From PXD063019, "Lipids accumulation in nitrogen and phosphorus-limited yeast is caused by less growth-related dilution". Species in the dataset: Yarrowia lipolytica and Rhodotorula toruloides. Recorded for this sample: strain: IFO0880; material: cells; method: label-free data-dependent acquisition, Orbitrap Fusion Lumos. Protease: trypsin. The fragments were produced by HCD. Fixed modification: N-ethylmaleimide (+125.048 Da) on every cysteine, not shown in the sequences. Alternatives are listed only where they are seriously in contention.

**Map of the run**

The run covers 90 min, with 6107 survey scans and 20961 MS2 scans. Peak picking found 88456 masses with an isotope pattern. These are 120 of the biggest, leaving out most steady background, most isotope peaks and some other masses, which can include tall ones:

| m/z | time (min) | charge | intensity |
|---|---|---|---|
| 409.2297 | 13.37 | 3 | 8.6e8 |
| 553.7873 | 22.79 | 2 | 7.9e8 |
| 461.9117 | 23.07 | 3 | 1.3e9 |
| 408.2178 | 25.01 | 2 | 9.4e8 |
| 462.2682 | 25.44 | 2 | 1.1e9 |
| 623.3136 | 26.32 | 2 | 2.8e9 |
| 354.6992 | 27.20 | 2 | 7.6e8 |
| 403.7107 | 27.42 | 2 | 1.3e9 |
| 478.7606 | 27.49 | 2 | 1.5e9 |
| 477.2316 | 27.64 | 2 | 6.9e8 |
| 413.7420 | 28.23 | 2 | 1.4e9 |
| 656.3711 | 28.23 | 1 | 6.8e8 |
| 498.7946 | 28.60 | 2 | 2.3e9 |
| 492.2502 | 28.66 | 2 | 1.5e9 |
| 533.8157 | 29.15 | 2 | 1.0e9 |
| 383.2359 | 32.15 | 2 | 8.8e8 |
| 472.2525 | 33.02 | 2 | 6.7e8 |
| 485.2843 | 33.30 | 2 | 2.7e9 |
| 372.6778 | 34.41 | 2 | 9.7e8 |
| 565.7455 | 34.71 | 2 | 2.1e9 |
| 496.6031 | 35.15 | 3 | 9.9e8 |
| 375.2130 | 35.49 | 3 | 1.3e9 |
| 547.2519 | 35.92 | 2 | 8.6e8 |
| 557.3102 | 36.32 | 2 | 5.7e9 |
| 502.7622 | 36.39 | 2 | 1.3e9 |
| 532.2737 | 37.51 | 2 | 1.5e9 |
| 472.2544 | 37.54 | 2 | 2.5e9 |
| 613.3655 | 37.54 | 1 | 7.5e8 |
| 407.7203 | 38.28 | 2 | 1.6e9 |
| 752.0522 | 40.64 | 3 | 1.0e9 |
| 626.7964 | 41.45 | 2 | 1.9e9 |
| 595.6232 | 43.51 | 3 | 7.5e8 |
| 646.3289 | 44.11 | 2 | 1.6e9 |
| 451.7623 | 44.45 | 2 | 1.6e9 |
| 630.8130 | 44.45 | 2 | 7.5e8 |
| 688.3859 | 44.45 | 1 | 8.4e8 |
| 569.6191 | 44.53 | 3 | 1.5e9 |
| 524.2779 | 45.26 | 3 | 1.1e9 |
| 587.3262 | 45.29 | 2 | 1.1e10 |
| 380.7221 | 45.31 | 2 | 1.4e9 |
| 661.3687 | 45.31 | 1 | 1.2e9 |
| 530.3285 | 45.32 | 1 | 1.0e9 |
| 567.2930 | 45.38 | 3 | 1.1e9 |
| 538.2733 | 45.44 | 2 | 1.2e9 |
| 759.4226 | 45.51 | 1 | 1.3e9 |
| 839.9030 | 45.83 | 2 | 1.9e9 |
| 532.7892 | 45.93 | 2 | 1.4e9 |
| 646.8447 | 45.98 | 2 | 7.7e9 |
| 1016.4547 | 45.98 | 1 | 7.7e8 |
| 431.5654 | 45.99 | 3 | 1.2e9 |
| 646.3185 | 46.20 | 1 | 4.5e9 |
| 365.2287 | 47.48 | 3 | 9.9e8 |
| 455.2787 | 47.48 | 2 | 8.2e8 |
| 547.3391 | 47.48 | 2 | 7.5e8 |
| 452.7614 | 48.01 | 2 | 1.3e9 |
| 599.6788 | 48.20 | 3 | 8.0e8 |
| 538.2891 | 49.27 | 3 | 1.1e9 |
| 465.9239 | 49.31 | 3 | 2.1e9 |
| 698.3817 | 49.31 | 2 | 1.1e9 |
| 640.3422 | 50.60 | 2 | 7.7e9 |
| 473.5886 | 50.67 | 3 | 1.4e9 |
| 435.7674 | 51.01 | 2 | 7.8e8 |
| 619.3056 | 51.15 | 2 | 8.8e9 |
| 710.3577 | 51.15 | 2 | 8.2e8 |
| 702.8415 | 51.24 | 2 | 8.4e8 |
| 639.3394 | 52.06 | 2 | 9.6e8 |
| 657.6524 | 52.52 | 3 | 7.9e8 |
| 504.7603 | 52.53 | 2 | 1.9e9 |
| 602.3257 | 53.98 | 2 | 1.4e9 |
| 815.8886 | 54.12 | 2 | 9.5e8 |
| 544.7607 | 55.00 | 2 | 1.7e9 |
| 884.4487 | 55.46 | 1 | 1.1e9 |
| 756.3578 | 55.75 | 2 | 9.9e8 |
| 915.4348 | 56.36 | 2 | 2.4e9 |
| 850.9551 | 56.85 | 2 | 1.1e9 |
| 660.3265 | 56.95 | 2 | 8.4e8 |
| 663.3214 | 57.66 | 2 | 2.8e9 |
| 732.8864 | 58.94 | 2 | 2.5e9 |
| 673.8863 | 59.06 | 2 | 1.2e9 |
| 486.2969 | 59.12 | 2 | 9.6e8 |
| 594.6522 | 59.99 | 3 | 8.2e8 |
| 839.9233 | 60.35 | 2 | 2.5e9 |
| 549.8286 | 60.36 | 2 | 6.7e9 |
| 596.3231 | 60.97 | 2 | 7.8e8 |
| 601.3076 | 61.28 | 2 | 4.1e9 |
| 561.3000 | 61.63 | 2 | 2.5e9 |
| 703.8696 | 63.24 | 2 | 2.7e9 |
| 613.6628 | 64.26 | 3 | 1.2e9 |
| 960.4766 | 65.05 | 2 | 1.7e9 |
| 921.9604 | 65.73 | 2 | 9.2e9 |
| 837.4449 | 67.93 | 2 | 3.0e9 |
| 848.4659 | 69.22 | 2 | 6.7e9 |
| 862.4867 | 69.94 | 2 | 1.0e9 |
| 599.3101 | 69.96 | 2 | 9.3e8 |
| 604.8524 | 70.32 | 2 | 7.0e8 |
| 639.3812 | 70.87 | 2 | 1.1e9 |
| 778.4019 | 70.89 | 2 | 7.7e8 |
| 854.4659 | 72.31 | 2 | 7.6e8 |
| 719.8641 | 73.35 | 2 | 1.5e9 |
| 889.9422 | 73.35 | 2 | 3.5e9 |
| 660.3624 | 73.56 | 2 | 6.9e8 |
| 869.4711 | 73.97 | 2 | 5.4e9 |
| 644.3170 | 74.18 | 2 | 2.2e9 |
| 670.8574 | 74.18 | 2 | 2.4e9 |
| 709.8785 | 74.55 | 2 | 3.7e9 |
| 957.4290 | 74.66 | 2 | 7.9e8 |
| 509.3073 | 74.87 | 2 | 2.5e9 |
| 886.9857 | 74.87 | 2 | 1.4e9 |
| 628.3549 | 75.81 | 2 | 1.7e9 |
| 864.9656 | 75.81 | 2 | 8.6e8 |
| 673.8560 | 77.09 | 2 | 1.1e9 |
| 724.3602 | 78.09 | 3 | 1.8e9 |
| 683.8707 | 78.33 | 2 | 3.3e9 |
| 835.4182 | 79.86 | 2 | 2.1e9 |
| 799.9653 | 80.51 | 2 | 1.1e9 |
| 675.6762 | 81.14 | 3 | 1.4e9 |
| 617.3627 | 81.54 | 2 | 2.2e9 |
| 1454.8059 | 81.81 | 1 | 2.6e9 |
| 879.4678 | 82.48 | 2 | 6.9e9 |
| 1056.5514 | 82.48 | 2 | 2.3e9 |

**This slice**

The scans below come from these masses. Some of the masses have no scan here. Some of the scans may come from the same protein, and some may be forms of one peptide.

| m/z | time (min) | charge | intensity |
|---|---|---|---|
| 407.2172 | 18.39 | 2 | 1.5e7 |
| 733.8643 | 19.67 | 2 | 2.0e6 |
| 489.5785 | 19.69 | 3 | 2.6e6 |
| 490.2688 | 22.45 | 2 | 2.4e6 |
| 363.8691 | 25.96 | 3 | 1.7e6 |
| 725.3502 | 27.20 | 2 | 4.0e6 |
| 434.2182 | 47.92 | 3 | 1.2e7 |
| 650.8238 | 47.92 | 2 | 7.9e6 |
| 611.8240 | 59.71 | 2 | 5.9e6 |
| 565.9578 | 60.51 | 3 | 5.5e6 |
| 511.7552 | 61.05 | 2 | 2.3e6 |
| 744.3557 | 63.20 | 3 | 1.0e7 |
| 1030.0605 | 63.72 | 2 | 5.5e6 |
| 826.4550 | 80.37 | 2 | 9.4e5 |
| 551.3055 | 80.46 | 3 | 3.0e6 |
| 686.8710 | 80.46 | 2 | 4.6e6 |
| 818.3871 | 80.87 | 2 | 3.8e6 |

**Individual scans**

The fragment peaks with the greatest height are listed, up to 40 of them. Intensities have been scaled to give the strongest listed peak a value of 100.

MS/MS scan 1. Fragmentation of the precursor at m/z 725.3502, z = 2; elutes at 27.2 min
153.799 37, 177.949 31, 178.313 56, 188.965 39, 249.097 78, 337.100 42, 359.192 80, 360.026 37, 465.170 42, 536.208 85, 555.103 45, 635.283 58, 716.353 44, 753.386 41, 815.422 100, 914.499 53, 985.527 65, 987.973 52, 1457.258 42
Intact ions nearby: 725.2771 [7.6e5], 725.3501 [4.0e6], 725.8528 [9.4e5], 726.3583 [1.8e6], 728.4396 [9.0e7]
Proposed peptides:
- (pyro)-QHSEAVATGVQPDK | 0.90
Fragment matches:
153.799 37 "unassigned", 177.949 31 "unassigned", 178.313 56 "unassigned", 188.965 39 "unassigned", 249.097 78 "b(2)", 337.100 42 "unassigned", 359.192 80 "y(3)", 360.026 37 "unassigned", 465.170 42 "b(4)", 536.208 85 "b(5)", 555.103 45 "unassigned", 635.283 58 "unassigned", 716.353 44 "unassigned", 753.386 41 "unassigned", 815.422 100 "y(8)", 914.499 53 "y(9)", 985.527 65 "y(10)", 987.973 52 "unassigned", 1457.258 42 "unassigned"

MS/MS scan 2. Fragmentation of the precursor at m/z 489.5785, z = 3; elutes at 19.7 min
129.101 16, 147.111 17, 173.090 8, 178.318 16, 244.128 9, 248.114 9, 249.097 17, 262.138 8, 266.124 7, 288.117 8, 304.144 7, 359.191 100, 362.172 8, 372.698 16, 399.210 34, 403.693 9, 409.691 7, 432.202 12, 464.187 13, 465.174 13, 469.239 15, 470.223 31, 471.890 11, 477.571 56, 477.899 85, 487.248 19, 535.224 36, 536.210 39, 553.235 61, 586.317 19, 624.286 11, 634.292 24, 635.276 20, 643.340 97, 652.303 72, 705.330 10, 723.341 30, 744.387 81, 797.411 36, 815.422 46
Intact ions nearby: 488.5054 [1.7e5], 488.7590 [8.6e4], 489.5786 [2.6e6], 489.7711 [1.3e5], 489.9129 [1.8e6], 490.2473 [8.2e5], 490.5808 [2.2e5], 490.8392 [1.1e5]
Compared with scan 1, this peptide measures about 17.03 Da heavier. Recurring here: that scan's y(3) and y(8). Moved by the same mass: scan 1's b(2) to 266.124, b(5) to 553.235.
Proposed peptides:
- QHSEAVATGVQPDK | 0.99
Fragment matches:
129.101 16 "y(1)-H2O", 147.111 17 "y(1)", 173.090 8 "int(AT)", 178.318 16 "unassigned", 244.128 9 "y(4)++", 248.114 9 "b(2)-H2O", 249.097 17 "b(2)-NH3", 262.138 8 "y(2)", 266.124 7 "b(2)", 288.117 8 "int(SEA)", 304.144 7 "unassigned", 359.191 100 "y(3)", 362.172 8 "b(7)++", 372.698 16 "y(7)++", 399.210 34 "y(8)-H2O++", 403.693 9 "b(8)-H2O++", 409.691 7 "unassigned", 432.202 12 "b(9)-H2O++", 464.187 13 "b(4)-H2O", 465.174 13 "b(4)-NH3", 469.239 15 "y(4)-H2O", 470.223 31 "y(4)-NH3", 471.890 11 "unassigned", 477.571 56 "unassigned", 477.899 85 "unassigned", 487.248 19 "y(4)", 535.224 36 "b(5)-H2O", 536.210 39 "b(5)-NH3", 553.235 61 "b(5)", 586.317 19 "y(5)", 624.286 11 "unassigned", 634.292 24 "b(6)-H2O", 635.276 20 "b(6)-NH3", 643.340 97 "y(6)", 652.303 72 "b(6)", 705.330 10 "b(7)-H2O", 723.341 30 "b(7)", 744.387 81 "y(7)", 797.411 36 "y(8)-H2O", 815.422 46 "y(8)"

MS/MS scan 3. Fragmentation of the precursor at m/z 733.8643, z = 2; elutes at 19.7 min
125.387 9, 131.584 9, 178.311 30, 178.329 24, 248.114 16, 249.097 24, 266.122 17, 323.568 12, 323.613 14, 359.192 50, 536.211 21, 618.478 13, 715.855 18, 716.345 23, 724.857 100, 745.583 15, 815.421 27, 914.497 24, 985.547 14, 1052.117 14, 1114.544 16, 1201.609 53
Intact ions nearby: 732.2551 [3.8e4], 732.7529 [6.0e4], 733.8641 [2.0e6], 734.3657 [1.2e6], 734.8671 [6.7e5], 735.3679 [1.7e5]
The same neutral mass as scan 2, at another charge and at about the same time. Recurring here: that scan's b(2), y(3) and y(8).
Proposed peptides:
- QHSEAVATGVQPDK | 0.90
Fragment matches:
125.387 9 "unassigned", 131.584 9 "unassigned", 178.311 30 "unassigned", 178.329 24 "unassigned", 248.114 16 "b(2)-H2O", 249.097 24 "b(2)-NH3", 266.122 17 "b(2)", 323.568 12 "unassigned", 323.613 14 "unassigned", 359.192 50 "y(3)", 536.211 21 "b(5)-NH3", 618.478 13 "unassigned", 715.855 18 "unassigned", 716.345 23 "unassigned", 724.857 100 "p-H2O++", 745.583 15 "unassigned", 815.421 27 "y(8)", 914.497 24 "y(9)", 985.547 14 "y(10)", 1052.117 14 "unassigned", 1114.544 16 "unassigned", 1201.609 53 "y(12)"

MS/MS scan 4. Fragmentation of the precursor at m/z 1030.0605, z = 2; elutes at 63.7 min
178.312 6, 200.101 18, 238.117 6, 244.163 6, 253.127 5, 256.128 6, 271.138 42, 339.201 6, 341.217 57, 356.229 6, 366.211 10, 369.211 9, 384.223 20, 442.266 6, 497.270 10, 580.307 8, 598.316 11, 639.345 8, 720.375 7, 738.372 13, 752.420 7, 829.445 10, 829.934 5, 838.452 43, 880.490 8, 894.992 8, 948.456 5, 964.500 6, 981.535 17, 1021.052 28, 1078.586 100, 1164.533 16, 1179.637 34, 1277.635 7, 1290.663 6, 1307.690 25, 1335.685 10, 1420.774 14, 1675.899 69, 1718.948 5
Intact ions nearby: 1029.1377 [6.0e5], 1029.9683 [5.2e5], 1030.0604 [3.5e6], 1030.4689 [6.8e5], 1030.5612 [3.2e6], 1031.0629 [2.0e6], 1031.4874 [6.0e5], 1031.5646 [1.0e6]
Proposed peptides:
- QAALPSALQTPGPNSALTPPK | 0.99
Fragment matches:
178.312 6 "unassigned", 200.101 18 "b(2)", 238.117 6 "int(PSA-H2O)", 244.163 6 "y(2)", 253.127 5 "b(3)-H2O", 256.128 6 "int(PSA)", 271.138 42 "b(3)", 339.201 6 "unassigned", 341.217 57 "y(3)", 356.229 6 "a(4)", 366.211 10 "b(4)-H2O", 369.211 9 "int(ALPS)", 384.223 20 "b(4)", 442.266 6 "y(4)", 497.270 10 "int(PSALQ)", 580.307 8 "unassigned", 598.316 11 "int(PSALQT)", 639.345 8 "b(7)", 720.375 7 "unassigned", 738.372 13 "unassigned", 752.420 7 "b(8)", 829.445 10 "y(17)-H2O++", 829.934 5 "y(17)-NH3++", 838.452 43 "y(17)++", 880.490 8 "b(9)", 894.992 8 "y(18)++", 948.456 5 "unassigned", 964.500 6 "b(10)-NH3", 981.535 17 "b(10)", 1021.052 28 "p-H2O++", 1078.586 100 "b(11)", 1164.533 16 "unassigned", 1179.637 34 "y(12)", 1277.635 7 "unassigned", 1290.663 6 "y(13)-NH3", 1307.690 25 "y(13)", 1335.685 10 "unassigned", 1420.774 14 "y(14)", 1675.899 69 "y(17)", 1718.948 5 "unassigned"

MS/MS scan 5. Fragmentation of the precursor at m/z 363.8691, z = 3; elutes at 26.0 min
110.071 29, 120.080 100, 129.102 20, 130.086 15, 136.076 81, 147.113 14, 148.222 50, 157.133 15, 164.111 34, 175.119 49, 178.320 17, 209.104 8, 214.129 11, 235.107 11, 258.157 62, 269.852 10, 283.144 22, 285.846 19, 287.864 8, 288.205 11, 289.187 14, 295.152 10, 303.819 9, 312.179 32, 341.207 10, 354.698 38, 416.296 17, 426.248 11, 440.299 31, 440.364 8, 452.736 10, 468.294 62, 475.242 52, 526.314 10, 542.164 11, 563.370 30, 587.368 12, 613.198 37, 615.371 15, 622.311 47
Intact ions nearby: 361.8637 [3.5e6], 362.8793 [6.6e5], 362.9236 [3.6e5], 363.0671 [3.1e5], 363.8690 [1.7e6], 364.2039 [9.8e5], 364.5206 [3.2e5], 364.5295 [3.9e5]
Proposed peptides:
- RTPLFYHR | 0.99
Fragment matches:
110.071 29 "immonium H", 120.080 100 "immonium F", 129.102 20 "unassigned", 130.086 15 "unassigned", 136.076 81 "immonium Y", 147.113 14 "unassigned", 148.222 50 "unassigned", 157.133 15 "unassigned", 164.111 34 "unassigned", 175.119 49 "y(1)", 178.320 17 "unassigned", 209.104 8 "unassigned", 214.129 11 "unassigned", 235.107 11 "unassigned", 258.157 62 "b(2)", 269.852 10 "unassigned", 283.144 22 "unassigned", 285.846 19 "unassigned", 287.864 8 "unassigned", 288.205 11 "unassigned", 289.187 14 "unassigned", 295.152 10 "y(2)-NH3", 303.819 9 "unassigned", 312.179 32 "y(2)", 341.207 10 "unassigned", 354.698 38 "unassigned", 416.296 17 "unassigned", 426.248 11 "unassigned", 440.299 31 "a(4)", 440.364 8 "unassigned", 452.736 10 "unassigned", 468.294 62 "b(4)", 475.242 52 "y(3)", 526.314 10 "unassigned", 542.164 11 "unassigned", 563.370 30 "unassigned", 587.368 12 "unassigned", 613.198 37 "unassigned", 615.371 15 "unassigned", 622.311 47 "y(4)"

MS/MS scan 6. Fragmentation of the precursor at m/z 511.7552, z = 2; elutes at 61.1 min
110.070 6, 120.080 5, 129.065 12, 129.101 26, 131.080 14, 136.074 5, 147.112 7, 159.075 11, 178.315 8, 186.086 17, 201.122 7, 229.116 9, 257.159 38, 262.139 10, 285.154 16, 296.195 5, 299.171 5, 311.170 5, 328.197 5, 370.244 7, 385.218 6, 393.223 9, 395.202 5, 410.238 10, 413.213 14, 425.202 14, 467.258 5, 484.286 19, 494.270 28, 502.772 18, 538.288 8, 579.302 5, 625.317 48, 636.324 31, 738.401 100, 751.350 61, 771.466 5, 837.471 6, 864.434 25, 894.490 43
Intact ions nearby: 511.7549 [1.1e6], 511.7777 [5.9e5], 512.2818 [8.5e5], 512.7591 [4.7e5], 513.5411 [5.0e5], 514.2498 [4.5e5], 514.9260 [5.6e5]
Proposed peptides:
- SAIDGWAFR | 0.99
Fragment matches:
110.070 6 "unassigned", 120.080 5 "immonium F", 129.065 12 "unassigned", 129.101 26 "unassigned", 131.080 14 "a(2)", 136.074 5 "unassigned", 147.112 7 "unassigned", 159.075 11 "b(2)", 178.315 8 "unassigned", 186.086 17 "unassigned", 201.122 7 "unassigned", 229.116 9 "unassigned", 257.159 38 "unassigned", 262.139 10 "unassigned", 285.154 16 "unassigned", 296.195 5 "unassigned", 299.171 5 "unassigned", 311.170 5 "unassigned", 328.197 5 "unassigned", 370.244 7 "unassigned", 385.218 6 "unassigned", 393.223 9 "y(3)", 395.202 5 "unassigned", 410.238 10 "unassigned", 413.213 14 "unassigned", 425.202 14 "unassigned", 467.258 5 "unassigned", 484.286 19 "unassigned", 494.270 28 "unassigned", 502.772 18 "unassigned", 538.288 8 "unassigned", 579.302 5 "y(4)", 625.317 48 "unassigned", 636.324 31 "y(5)", 738.401 100 "unassigned", 751.350 61 "y(6)", 771.466 5 "unassigned", 837.471 6 "unassigned", 864.434 25 "y(7)", 894.490 43 "unassigned"

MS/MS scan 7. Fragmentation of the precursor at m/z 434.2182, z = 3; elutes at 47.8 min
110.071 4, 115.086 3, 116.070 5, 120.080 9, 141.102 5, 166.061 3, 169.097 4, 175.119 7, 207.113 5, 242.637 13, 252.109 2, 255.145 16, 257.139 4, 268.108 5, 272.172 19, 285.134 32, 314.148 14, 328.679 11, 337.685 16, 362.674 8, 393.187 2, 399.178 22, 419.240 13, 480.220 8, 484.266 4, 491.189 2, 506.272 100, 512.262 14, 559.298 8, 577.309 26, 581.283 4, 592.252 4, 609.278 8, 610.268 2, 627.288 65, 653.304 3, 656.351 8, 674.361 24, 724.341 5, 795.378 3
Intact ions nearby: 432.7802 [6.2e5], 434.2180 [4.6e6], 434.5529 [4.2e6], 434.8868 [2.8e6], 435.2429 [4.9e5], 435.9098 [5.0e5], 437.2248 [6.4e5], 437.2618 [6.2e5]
Proposed peptides:
- FHNIDPASFPR | 0.99
Fragment matches:
110.071 4 "immonium H", 115.086 3 "unassigned", 116.070 5 "unassigned", 120.080 9 "immonium F", 141.102 5 "int(PA-CO)", 166.061 3 "unassigned", 169.097 4 "int(PA)", 175.119 7 "y(1)", 207.113 5 "unassigned", 242.637 13 "unassigned", 252.109 2 "int(HN)", 255.145 16 "y(2)-NH3", 257.139 4 "a(2)", 268.108 5 "unassigned", 272.172 19 "y(2)", 285.134 32 "b(2)", 314.148 14 "b(5)++", 328.679 11 "y(6)-H2O++", 337.685 16 "y(6)++", 362.674 8 "b(6)++", 393.187 2 "unassigned", 399.178 22 "b(3)", 419.240 13 "y(3)", 480.220 8 "int(HNID)", 484.266 4 "a(4)", 491.189 2 "unassigned", 506.272 100 "y(4)", 512.262 14 "b(4)", 559.298 8 "y(5)-H2O", 577.309 26 "y(5)", 581.283 4 "unassigned", 592.252 4 "unassigned", 609.278 8 "b(5)-H2O", 610.268 2 "unassigned", 627.288 65 "b(5)", 653.304 3 "unassigned", 656.351 8 "y(6)-H2O", 674.361 24 "y(6)", 724.341 5 "b(6)", 795.378 3 "b(7)"

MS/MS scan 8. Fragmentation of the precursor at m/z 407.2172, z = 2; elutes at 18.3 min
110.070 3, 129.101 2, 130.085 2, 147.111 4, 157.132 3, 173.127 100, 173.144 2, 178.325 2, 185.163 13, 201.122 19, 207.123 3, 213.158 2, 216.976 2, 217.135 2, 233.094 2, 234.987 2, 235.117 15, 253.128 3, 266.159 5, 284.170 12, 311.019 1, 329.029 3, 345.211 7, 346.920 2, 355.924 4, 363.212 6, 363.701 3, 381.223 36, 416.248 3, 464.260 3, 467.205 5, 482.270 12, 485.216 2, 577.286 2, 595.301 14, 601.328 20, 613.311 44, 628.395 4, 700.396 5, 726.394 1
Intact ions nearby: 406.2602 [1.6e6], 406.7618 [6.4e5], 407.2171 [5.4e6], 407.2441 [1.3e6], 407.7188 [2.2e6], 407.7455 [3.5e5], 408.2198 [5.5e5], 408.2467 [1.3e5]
Proposed peptides:
- SLMTPHK | 0.99
Fragment matches:
110.070 3 "immonium H", 129.101 2 "y(1)-H2O", 130.085 2 "y(1)-NH3", 147.111 4 "y(1)", 157.132 3 "unassigned", 173.127 100 "a(2)", 173.144 2 "unassigned", 178.325 2 "unassigned", 185.163 13 "unassigned", 201.122 19 "b(2)", 207.123 3 "int(PH-CO)", 213.158 2 "unassigned", 216.976 2 "unassigned", 217.135 2 "unassigned", 233.094 2 "int(MT)", 234.987 2 "unassigned", 235.117 15 "int(PH)", 253.128 3 "unassigned", 266.159 5 "y(2)-H2O", 284.170 12 "y(2)", 311.019 1 "unassigned", 329.029 3 "unassigned", 345.211 7 "unassigned", 346.920 2 "unassigned", 355.924 4 "unassigned", 363.212 6 "y(3)-H2O", 363.701 3 "y(6)++", 381.223 36 "y(3)", 416.248 3 "unassigned", 464.260 3 "y(4)-H2O", 467.205 5 "int(MTPH)", 482.270 12 "y(4)", 485.216 2 "unassigned", 577.286 2 "unassigned", 595.301 14 "y(5)-H2O", 601.328 20 "unassigned", 613.311 44 "y(5)", 628.395 4 "unassigned", 700.396 5 "unassigned", 726.394 1 "y(6)"

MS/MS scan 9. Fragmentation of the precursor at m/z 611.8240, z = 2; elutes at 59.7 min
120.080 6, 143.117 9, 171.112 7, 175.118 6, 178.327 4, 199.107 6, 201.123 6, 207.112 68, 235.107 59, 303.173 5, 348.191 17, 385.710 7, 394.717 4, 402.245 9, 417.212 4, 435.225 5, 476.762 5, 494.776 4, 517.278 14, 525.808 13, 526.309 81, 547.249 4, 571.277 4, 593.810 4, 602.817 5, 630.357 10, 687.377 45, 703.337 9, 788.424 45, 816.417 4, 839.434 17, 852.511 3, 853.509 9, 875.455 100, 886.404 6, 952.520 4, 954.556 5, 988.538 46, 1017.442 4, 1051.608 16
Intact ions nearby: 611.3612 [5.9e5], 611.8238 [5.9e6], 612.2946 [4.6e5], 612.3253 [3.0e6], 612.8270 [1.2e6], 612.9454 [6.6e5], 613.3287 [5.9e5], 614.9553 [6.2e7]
Proposed peptides:
- SFLSTGLDVQR | 0.99
Fragment matches:
120.080 6 "immonium F", 143.117 9 "int(GL-CO)", 171.112 7 "int(GL)", 175.118 6 "y(1)", 178.327 4 "unassigned", 199.107 6 "unassigned", 201.123 6 "int(LS)", 207.112 68 "a(2)", 235.107 59 "b(2)", 303.173 5 "y(2)", 348.191 17 "b(3)", 385.710 7 "y(7)-H2O++", 394.717 4 "y(7)++", 402.245 9 "y(3)", 417.212 4 "b(4)-H2O", 435.225 5 "b(4)", 476.762 5 "unassigned", 494.776 4 "y(9)++", 517.278 14 "y(4)", 525.808 13 "unassigned", 526.309 81 "unassigned", 547.249 4 "unassigned", 571.277 4 "unassigned", 593.810 4 "unassigned", 602.817 5 "p-H2O++", 630.357 10 "y(5)", 687.377 45 "y(6)", 703.337 9 "unassigned", 788.424 45 "y(7)", 816.417 4 "unassigned", 839.434 17 "unassigned", 852.511 3 "unassigned", 853.509 9 "unassigned", 875.455 100 "y(8)", 886.404 6 "unassigned", 952.520 4 "unassigned", 954.556 5 "unassigned", 988.538 46 "y(9)", 1017.442 4 "unassigned", 1051.608 16 "unassigned"

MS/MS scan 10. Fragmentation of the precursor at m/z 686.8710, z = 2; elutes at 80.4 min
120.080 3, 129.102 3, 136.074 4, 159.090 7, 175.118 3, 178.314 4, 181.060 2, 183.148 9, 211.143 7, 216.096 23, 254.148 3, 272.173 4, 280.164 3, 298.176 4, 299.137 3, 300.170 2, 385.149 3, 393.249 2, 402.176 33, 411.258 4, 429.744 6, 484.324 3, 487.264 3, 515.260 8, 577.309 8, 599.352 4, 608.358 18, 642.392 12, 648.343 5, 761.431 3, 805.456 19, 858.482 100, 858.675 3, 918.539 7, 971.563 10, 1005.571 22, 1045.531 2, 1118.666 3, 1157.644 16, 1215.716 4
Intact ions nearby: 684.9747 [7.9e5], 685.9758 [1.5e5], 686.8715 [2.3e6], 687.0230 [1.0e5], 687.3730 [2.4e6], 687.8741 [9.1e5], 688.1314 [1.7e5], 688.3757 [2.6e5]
Proposed peptides:
- SQWLPLAPSAFR | 0.99
Fragment matches:
120.080 3 "immonium F", 129.102 3 "unassigned", 136.074 4 "unassigned", 159.090 7 "immonium W", 175.118 3 "y(1)", 178.314 4 "unassigned", 181.060 2 "unassigned", 183.148 9 "int(LP-CO)", 211.143 7 "int(LP)", 216.096 23 "b(2)", 254.148 3 "unassigned", 272.173 4 "int(WL-CO)", 280.164 3 "unassigned", 298.176 4 "unassigned", 299.137 3 "unassigned", 300.170 2 "int(WL)", 385.149 3 "b(3)-NH3", 393.249 2 "unassigned", 402.176 33 "b(3)", 411.258 4 "unassigned", 429.744 6 "y(8)++", 484.324 3 "unassigned", 487.264 3 "a(4)", 515.260 8 "b(4)", 577.309 8 "y(5)", 599.352 4 "unassigned", 608.358 18 "unassigned", 642.392 12 "unassigned", 648.343 5 "y(6)", 761.431 3 "y(7)", 805.456 19 "unassigned", 858.482 100 "y(8)", 858.675 3 "unassigned", 918.539 7 "unassigned", 971.563 10 "y(9)", 1005.571 22 "unassigned", 1045.531 2 "unassigned", 1118.666 3 "unassigned", 1157.644 16 "y(10)", 1215.716 4 "unassigned"

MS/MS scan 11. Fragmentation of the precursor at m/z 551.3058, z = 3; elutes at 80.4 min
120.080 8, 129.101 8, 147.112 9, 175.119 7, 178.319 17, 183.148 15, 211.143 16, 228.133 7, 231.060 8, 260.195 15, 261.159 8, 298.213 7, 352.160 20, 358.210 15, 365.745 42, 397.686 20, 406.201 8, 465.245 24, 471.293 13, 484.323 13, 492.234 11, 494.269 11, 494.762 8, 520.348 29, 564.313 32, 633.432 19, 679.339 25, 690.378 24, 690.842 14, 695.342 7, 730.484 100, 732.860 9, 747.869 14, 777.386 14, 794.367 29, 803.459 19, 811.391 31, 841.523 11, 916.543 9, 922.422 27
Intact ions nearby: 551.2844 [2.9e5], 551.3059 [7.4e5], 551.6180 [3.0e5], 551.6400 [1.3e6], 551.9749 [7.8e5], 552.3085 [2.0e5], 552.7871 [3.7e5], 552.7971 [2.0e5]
Proposed peptides:
- DVHLVDDQPIFILK | 0.99
Fragment matches:
120.080 8 "immonium F", 129.101 8 "y(1)-H2O", 147.112 9 "y(1)", 175.119 7 "unassigned", 178.319 17 "unassigned", 183.148 15 "int(PI-CO)", 211.143 16 "int(PI)", 228.133 7 "unassigned", 231.060 8 "int(DD)", 260.195 15 "y(2)", 261.159 8 "int(IF)", 298.213 7 "unassigned", 352.160 20 "b(3)", 358.210 15 "int(PIF)", 365.745 42 "y(6)++", 397.686 20 "b(7)++", 406.201 8 "unassigned", 465.245 24 "b(4)", 471.293 13 "int(PIFI)", 484.323 13 "unassigned", 492.234 11 "unassigned", 494.269 11 "unassigned", 494.762 8 "unassigned", 520.348 29 "y(4)", 564.313 32 "b(5)", 633.432 19 "y(5)", 679.339 25 "b(6)", 690.378 24 "unassigned", 690.842 14 "unassigned", 695.342 7 "unassigned", 730.484 100 "y(6)", 732.860 9 "unassigned", 747.869 14 "unassigned", 777.386 14 "unassigned", 794.367 29 "b(7)", 803.459 19 "unassigned", 811.391 31 "unassigned", 841.523 11 "y(7)-NH3", 916.543 9 "unassigned", 922.422 27 "b(8)"

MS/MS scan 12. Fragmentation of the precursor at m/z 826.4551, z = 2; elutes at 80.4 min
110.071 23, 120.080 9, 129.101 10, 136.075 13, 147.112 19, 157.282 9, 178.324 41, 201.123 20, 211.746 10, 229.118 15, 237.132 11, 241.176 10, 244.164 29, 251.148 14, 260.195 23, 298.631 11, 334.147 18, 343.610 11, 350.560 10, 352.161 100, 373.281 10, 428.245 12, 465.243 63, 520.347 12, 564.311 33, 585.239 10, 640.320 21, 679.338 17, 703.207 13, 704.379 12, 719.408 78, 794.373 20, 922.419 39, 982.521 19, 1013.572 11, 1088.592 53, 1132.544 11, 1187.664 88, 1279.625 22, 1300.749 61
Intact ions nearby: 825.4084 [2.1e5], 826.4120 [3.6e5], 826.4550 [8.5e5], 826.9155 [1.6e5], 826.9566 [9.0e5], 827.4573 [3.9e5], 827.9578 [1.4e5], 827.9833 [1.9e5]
Same neutral mass as scan 11, in a different charge state and at about the same time. Recurring here: scan 11's b(4), b(5), b(6), b(7), b(8), y(1), y(2) and y(4).
Proposed peptides:
- DVHLVDDQPIFILK | 0.99
Fragment matches:
110.071 23 "immonium H", 120.080 9 "immonium F", 129.101 10 "y(1)-H2O", 136.075 13 "unassigned", 147.112 19 "y(1)", 157.282 9 "unassigned", 178.324 41 "unassigned", 201.123 20 "unassigned", 211.746 10 "unassigned", 229.118 15 "unassigned", 237.132 11 "int(VH)", 241.176 10 "unassigned", 244.164 29 "unassigned", 251.148 14 "int(HL)", 260.195 23 "y(2)", 298.631 11 "unassigned", 334.147 18 "b(3)-H2O", 343.610 11 "unassigned", 350.560 10 "unassigned", 352.161 100 "b(3)", 373.281 10 "y(3)", 428.245 12 "unassigned", 465.243 63 "b(4)", 520.347 12 "y(4)", 564.311 33 "b(5)", 585.239 10 "unassigned", 640.320 21 "b(11)++", 679.338 17 "b(6)", 703.207 13 "unassigned", 704.379 12 "unassigned", 719.408 78 "y(12)++", 794.373 20 "b(7)", 922.419 39 "b(8)", 982.521 19 "unassigned", 1013.572 11 "unassigned", 1088.592 53 "y(9)", 1132.544 11 "b(10)", 1187.664 88 "y(10)", 1279.625 22 "b(11)", 1300.749 61 "y(11)"

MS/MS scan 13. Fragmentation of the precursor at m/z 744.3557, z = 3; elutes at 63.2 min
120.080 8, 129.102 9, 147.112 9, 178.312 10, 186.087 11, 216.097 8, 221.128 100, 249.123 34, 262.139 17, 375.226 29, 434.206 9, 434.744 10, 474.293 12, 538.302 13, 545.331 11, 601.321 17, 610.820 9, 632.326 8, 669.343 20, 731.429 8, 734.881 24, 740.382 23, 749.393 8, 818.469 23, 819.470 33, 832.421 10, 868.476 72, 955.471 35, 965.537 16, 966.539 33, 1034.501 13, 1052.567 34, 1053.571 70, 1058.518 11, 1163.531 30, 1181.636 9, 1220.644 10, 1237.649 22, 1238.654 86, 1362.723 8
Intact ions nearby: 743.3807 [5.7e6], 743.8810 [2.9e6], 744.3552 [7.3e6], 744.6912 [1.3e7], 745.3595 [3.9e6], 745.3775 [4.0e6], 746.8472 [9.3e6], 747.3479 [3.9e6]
Proposed peptides:
- VRPYNMASDEISQAMYVTR | 0.90
Fragment matches:
120.080 8 "b(2)-NH3++", 129.102 9 "unassigned", 147.112 9 "unassigned", 178.312 10 "unassigned", 186.087 11 "unassigned", 216.097 8 "unassigned", 221.128 100 "unassigned", 249.123 34 "unassigned", 262.139 17 "unassigned", 375.226 29 "unassigned", 434.206 9 "unassigned", 434.744 10 "unassigned", 474.293 12 "unassigned", 538.302 13 "y(4)", 545.331 11 "unassigned", 601.321 17 "unassigned", 610.820 9 "unassigned", 632.326 8 "unassigned", 669.343 20 "y(5)", 731.429 8 "unassigned", 734.881 24 "unassigned", 740.382 23 "y(6)", 749.393 8 "unassigned", 818.469 23 "unassigned", 819.470 33 "unassigned", 832.421 10 "b(7)", 868.476 72 "unassigned", 955.471 35 "y(8)", 965.537 16 "unassigned", 966.539 33 "unassigned", 1034.501 13 "unassigned", 1052.567 34 "unassigned", 1053.571 70 "unassigned", 1058.518 11 "unassigned", 1163.531 30 "b(10)", 1181.636 9 "unassigned", 1220.644 10 "unassigned", 1237.649 22 "unassigned", 1238.654 86 "unassigned", 1362.723 8 "unassigned"

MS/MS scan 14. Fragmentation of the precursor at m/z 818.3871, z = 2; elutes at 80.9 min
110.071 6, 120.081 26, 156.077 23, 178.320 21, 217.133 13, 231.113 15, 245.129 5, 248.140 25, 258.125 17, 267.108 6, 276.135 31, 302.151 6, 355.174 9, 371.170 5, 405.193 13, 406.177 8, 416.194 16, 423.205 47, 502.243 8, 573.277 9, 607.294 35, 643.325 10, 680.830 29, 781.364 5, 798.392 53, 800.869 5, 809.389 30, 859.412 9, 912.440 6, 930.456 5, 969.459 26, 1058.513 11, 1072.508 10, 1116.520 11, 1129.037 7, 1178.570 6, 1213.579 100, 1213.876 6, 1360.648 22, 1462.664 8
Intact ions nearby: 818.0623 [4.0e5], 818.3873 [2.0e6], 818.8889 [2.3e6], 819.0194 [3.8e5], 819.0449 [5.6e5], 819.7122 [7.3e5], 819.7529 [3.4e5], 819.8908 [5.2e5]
Proposed peptides:
- QFFPFGNPQAFAQH | 0.99
Fragment matches:
110.071 6 "immonium H", 120.081 26 "immonium F", 156.077 23 "y(1)", 178.320 21 "unassigned", 217.133 13 "int(FP-CO)", 231.113 15 "unassigned", 245.129 5 "int(FP)", 248.140 25 "a(2)", 258.125 17 "b(2)-H2O", 267.108 6 "y(2)-NH3", 276.135 31 "b(2)", 302.151 6 "int(PFG)", 355.174 9 "y(3)", 371.170 5 "unassigned", 405.193 13 "b(3)-H2O", 406.177 8 "b(3)-NH3", 416.194 16 "int(PFGN)", 423.205 47 "b(3)", 502.243 8 "y(4)", 573.277 9 "y(5)", 607.294 35 "y(11)++", 643.325 10 "int(PQAFAQ)", 680.830 29 "y(12)++", 781.364 5 "y(7)-NH3", 798.392 53 "y(7)", 800.869 5 "unassigned", 809.389 30 "p-H2O++", 859.412 9 "unassigned", 912.440 6 "y(8)", 930.456 5 "unassigned", 969.459 26 "y(9)", 1058.513 11 "unassigned", 1072.508 10 "unassigned", 1116.520 11 "y(10)", 1129.037 7 "unassigned", 1178.570 6 "unassigned", 1213.579 100 "y(11)", 1213.876 6 "unassigned", 1360.648 22 "y(12)", 1462.664 8 "unassigned"

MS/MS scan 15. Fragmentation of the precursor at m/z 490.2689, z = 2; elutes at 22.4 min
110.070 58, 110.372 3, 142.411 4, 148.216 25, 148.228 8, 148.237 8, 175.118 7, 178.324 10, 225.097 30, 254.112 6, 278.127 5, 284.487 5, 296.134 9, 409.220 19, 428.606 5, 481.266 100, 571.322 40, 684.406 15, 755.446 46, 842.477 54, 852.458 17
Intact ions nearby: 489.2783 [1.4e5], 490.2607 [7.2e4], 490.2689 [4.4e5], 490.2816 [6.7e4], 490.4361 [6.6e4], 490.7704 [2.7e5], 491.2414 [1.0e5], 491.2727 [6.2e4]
Proposed peptides:
- HSALPTTPR | 0.99
Fragment matches:
110.070 58 "immonium H", 110.372 3 "unassigned", 142.411 4 "unassigned", 148.216 25 "unassigned", 148.228 8 "unassigned", 148.237 8 "unassigned", 175.118 7 "y(1)", 178.324 10 "unassigned", 225.097 30 "b(2)", 254.112 6 "unassigned", 278.127 5 "b(3)-H2O", 284.487 5 "unassigned", 296.134 9 "b(3)", 409.220 19 "b(4)", 428.606 5 "unassigned", 481.266 100 "p-H2O++", 571.322 40 "y(5)", 684.406 15 "y(6)", 755.446 46 "y(7)", 842.477 54 "y(8)", 852.458 17 "unassigned"

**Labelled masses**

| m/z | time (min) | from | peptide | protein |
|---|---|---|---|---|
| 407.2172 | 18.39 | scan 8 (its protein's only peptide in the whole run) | SLMTPHK | S-methyl-5'-thioadenosine phosphorylase (A0A2T0AH34) (rests on one peptide) |
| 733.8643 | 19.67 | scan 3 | QHSEAVATGVQPDK | Ribosome assembly protein 1 (A0A2T0AHK1) |
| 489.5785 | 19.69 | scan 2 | QHSEAVATGVQPDK | Ribosome assembly protein 1 (A0A2T0AHK1) |
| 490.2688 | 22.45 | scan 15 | HSALPTTPR | Kinetochore protein SPC25 (A0A061B644) |
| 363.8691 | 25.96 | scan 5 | RTPLFYHR | BY PROTMAP: gi|647394793|emb|CDR36027.1| RHTO0S01e12574g1_1 [Rhodosporidium toruloides] (A0A0K3C9X5) |
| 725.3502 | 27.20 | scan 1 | (pyro)-QHSEAVATGVQPDK | Ribosome assembly protein 1 (A0A2T0AHK1) |
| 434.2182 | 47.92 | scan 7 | FHNIDPASFPR | Kinetochore protein SPC25 (A0A061B644) |
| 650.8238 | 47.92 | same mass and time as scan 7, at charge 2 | FHNIDPASFPR | Kinetochore protein SPC25 (A0A061B644) |
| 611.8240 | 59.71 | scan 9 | SFLSTGLDVQR | alanine--glyoxylate transaminase (A0A511KES7) |
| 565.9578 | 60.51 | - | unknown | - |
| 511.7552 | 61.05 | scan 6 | SAIDGWAFR | Ribosome assembly protein 1 (A0A2T0AHK1) |
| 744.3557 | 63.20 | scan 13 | VRPYNMASDEISQAMYVTR | BY PROTMAP: gi|647394793|emb|CDR36027.1| RHTO0S01e12574g1_1 [Rhodosporidium toruloides] (A0A0K3C9X5) |
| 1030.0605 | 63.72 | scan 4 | QAALPSALQTPGPNSALTPPK | Ribosome assembly protein 1 (A0A2T0AHK1) |
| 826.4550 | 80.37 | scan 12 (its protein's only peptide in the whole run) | DVHLVDDQPIFILK | Queuosine 5'-phosphate N-glycosylase/hydrolase (A0A0K3CS85) (rests on one peptide) |
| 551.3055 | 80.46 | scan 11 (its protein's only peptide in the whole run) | DVHLVDDQPIFILK | Queuosine 5'-phosphate N-glycosylase/hydrolase (A0A0K3CS85) (rests on one peptide) |
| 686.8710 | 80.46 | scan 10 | SQWLPLAPSAFR | Ribosome assembly protein 1 (A0A2T0AHK1) |
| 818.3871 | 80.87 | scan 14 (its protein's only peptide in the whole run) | QFFPFGNPQAFAQH | Calcium-binding protein NCS-1 (A0A511KPB7) (rests on one peptide) |

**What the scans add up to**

- Scans 1, 2, 3, 4, 6 and 10: 4 peptides of Ribosome assembly protein 1 (AAT19DRAFT_8556, A0A2T0AHK1). These scans cover residues 249-257, 364-375, 495-508 and 848-868 of its 1134 residues.
- Scans 5 and 13: 2 peptides of BY PROTMAP: gi|647394793|emb|CDR36027.1| RHTO0S01e12574g1_1 [Rhodosporidium toruloides] (FGENESH: predicted gene_2.345, A0A0K3C9X5). These scans cover residues 1095-1102 and 1290-1308 of its 1321 residues.
- Scans 7 and 15: 2 peptides of Kinetochore protein SPC25 (RHTO0S_10e03708g, A0A061B644). These scans cover residues 9-17 and 232-242 of its 329 residues.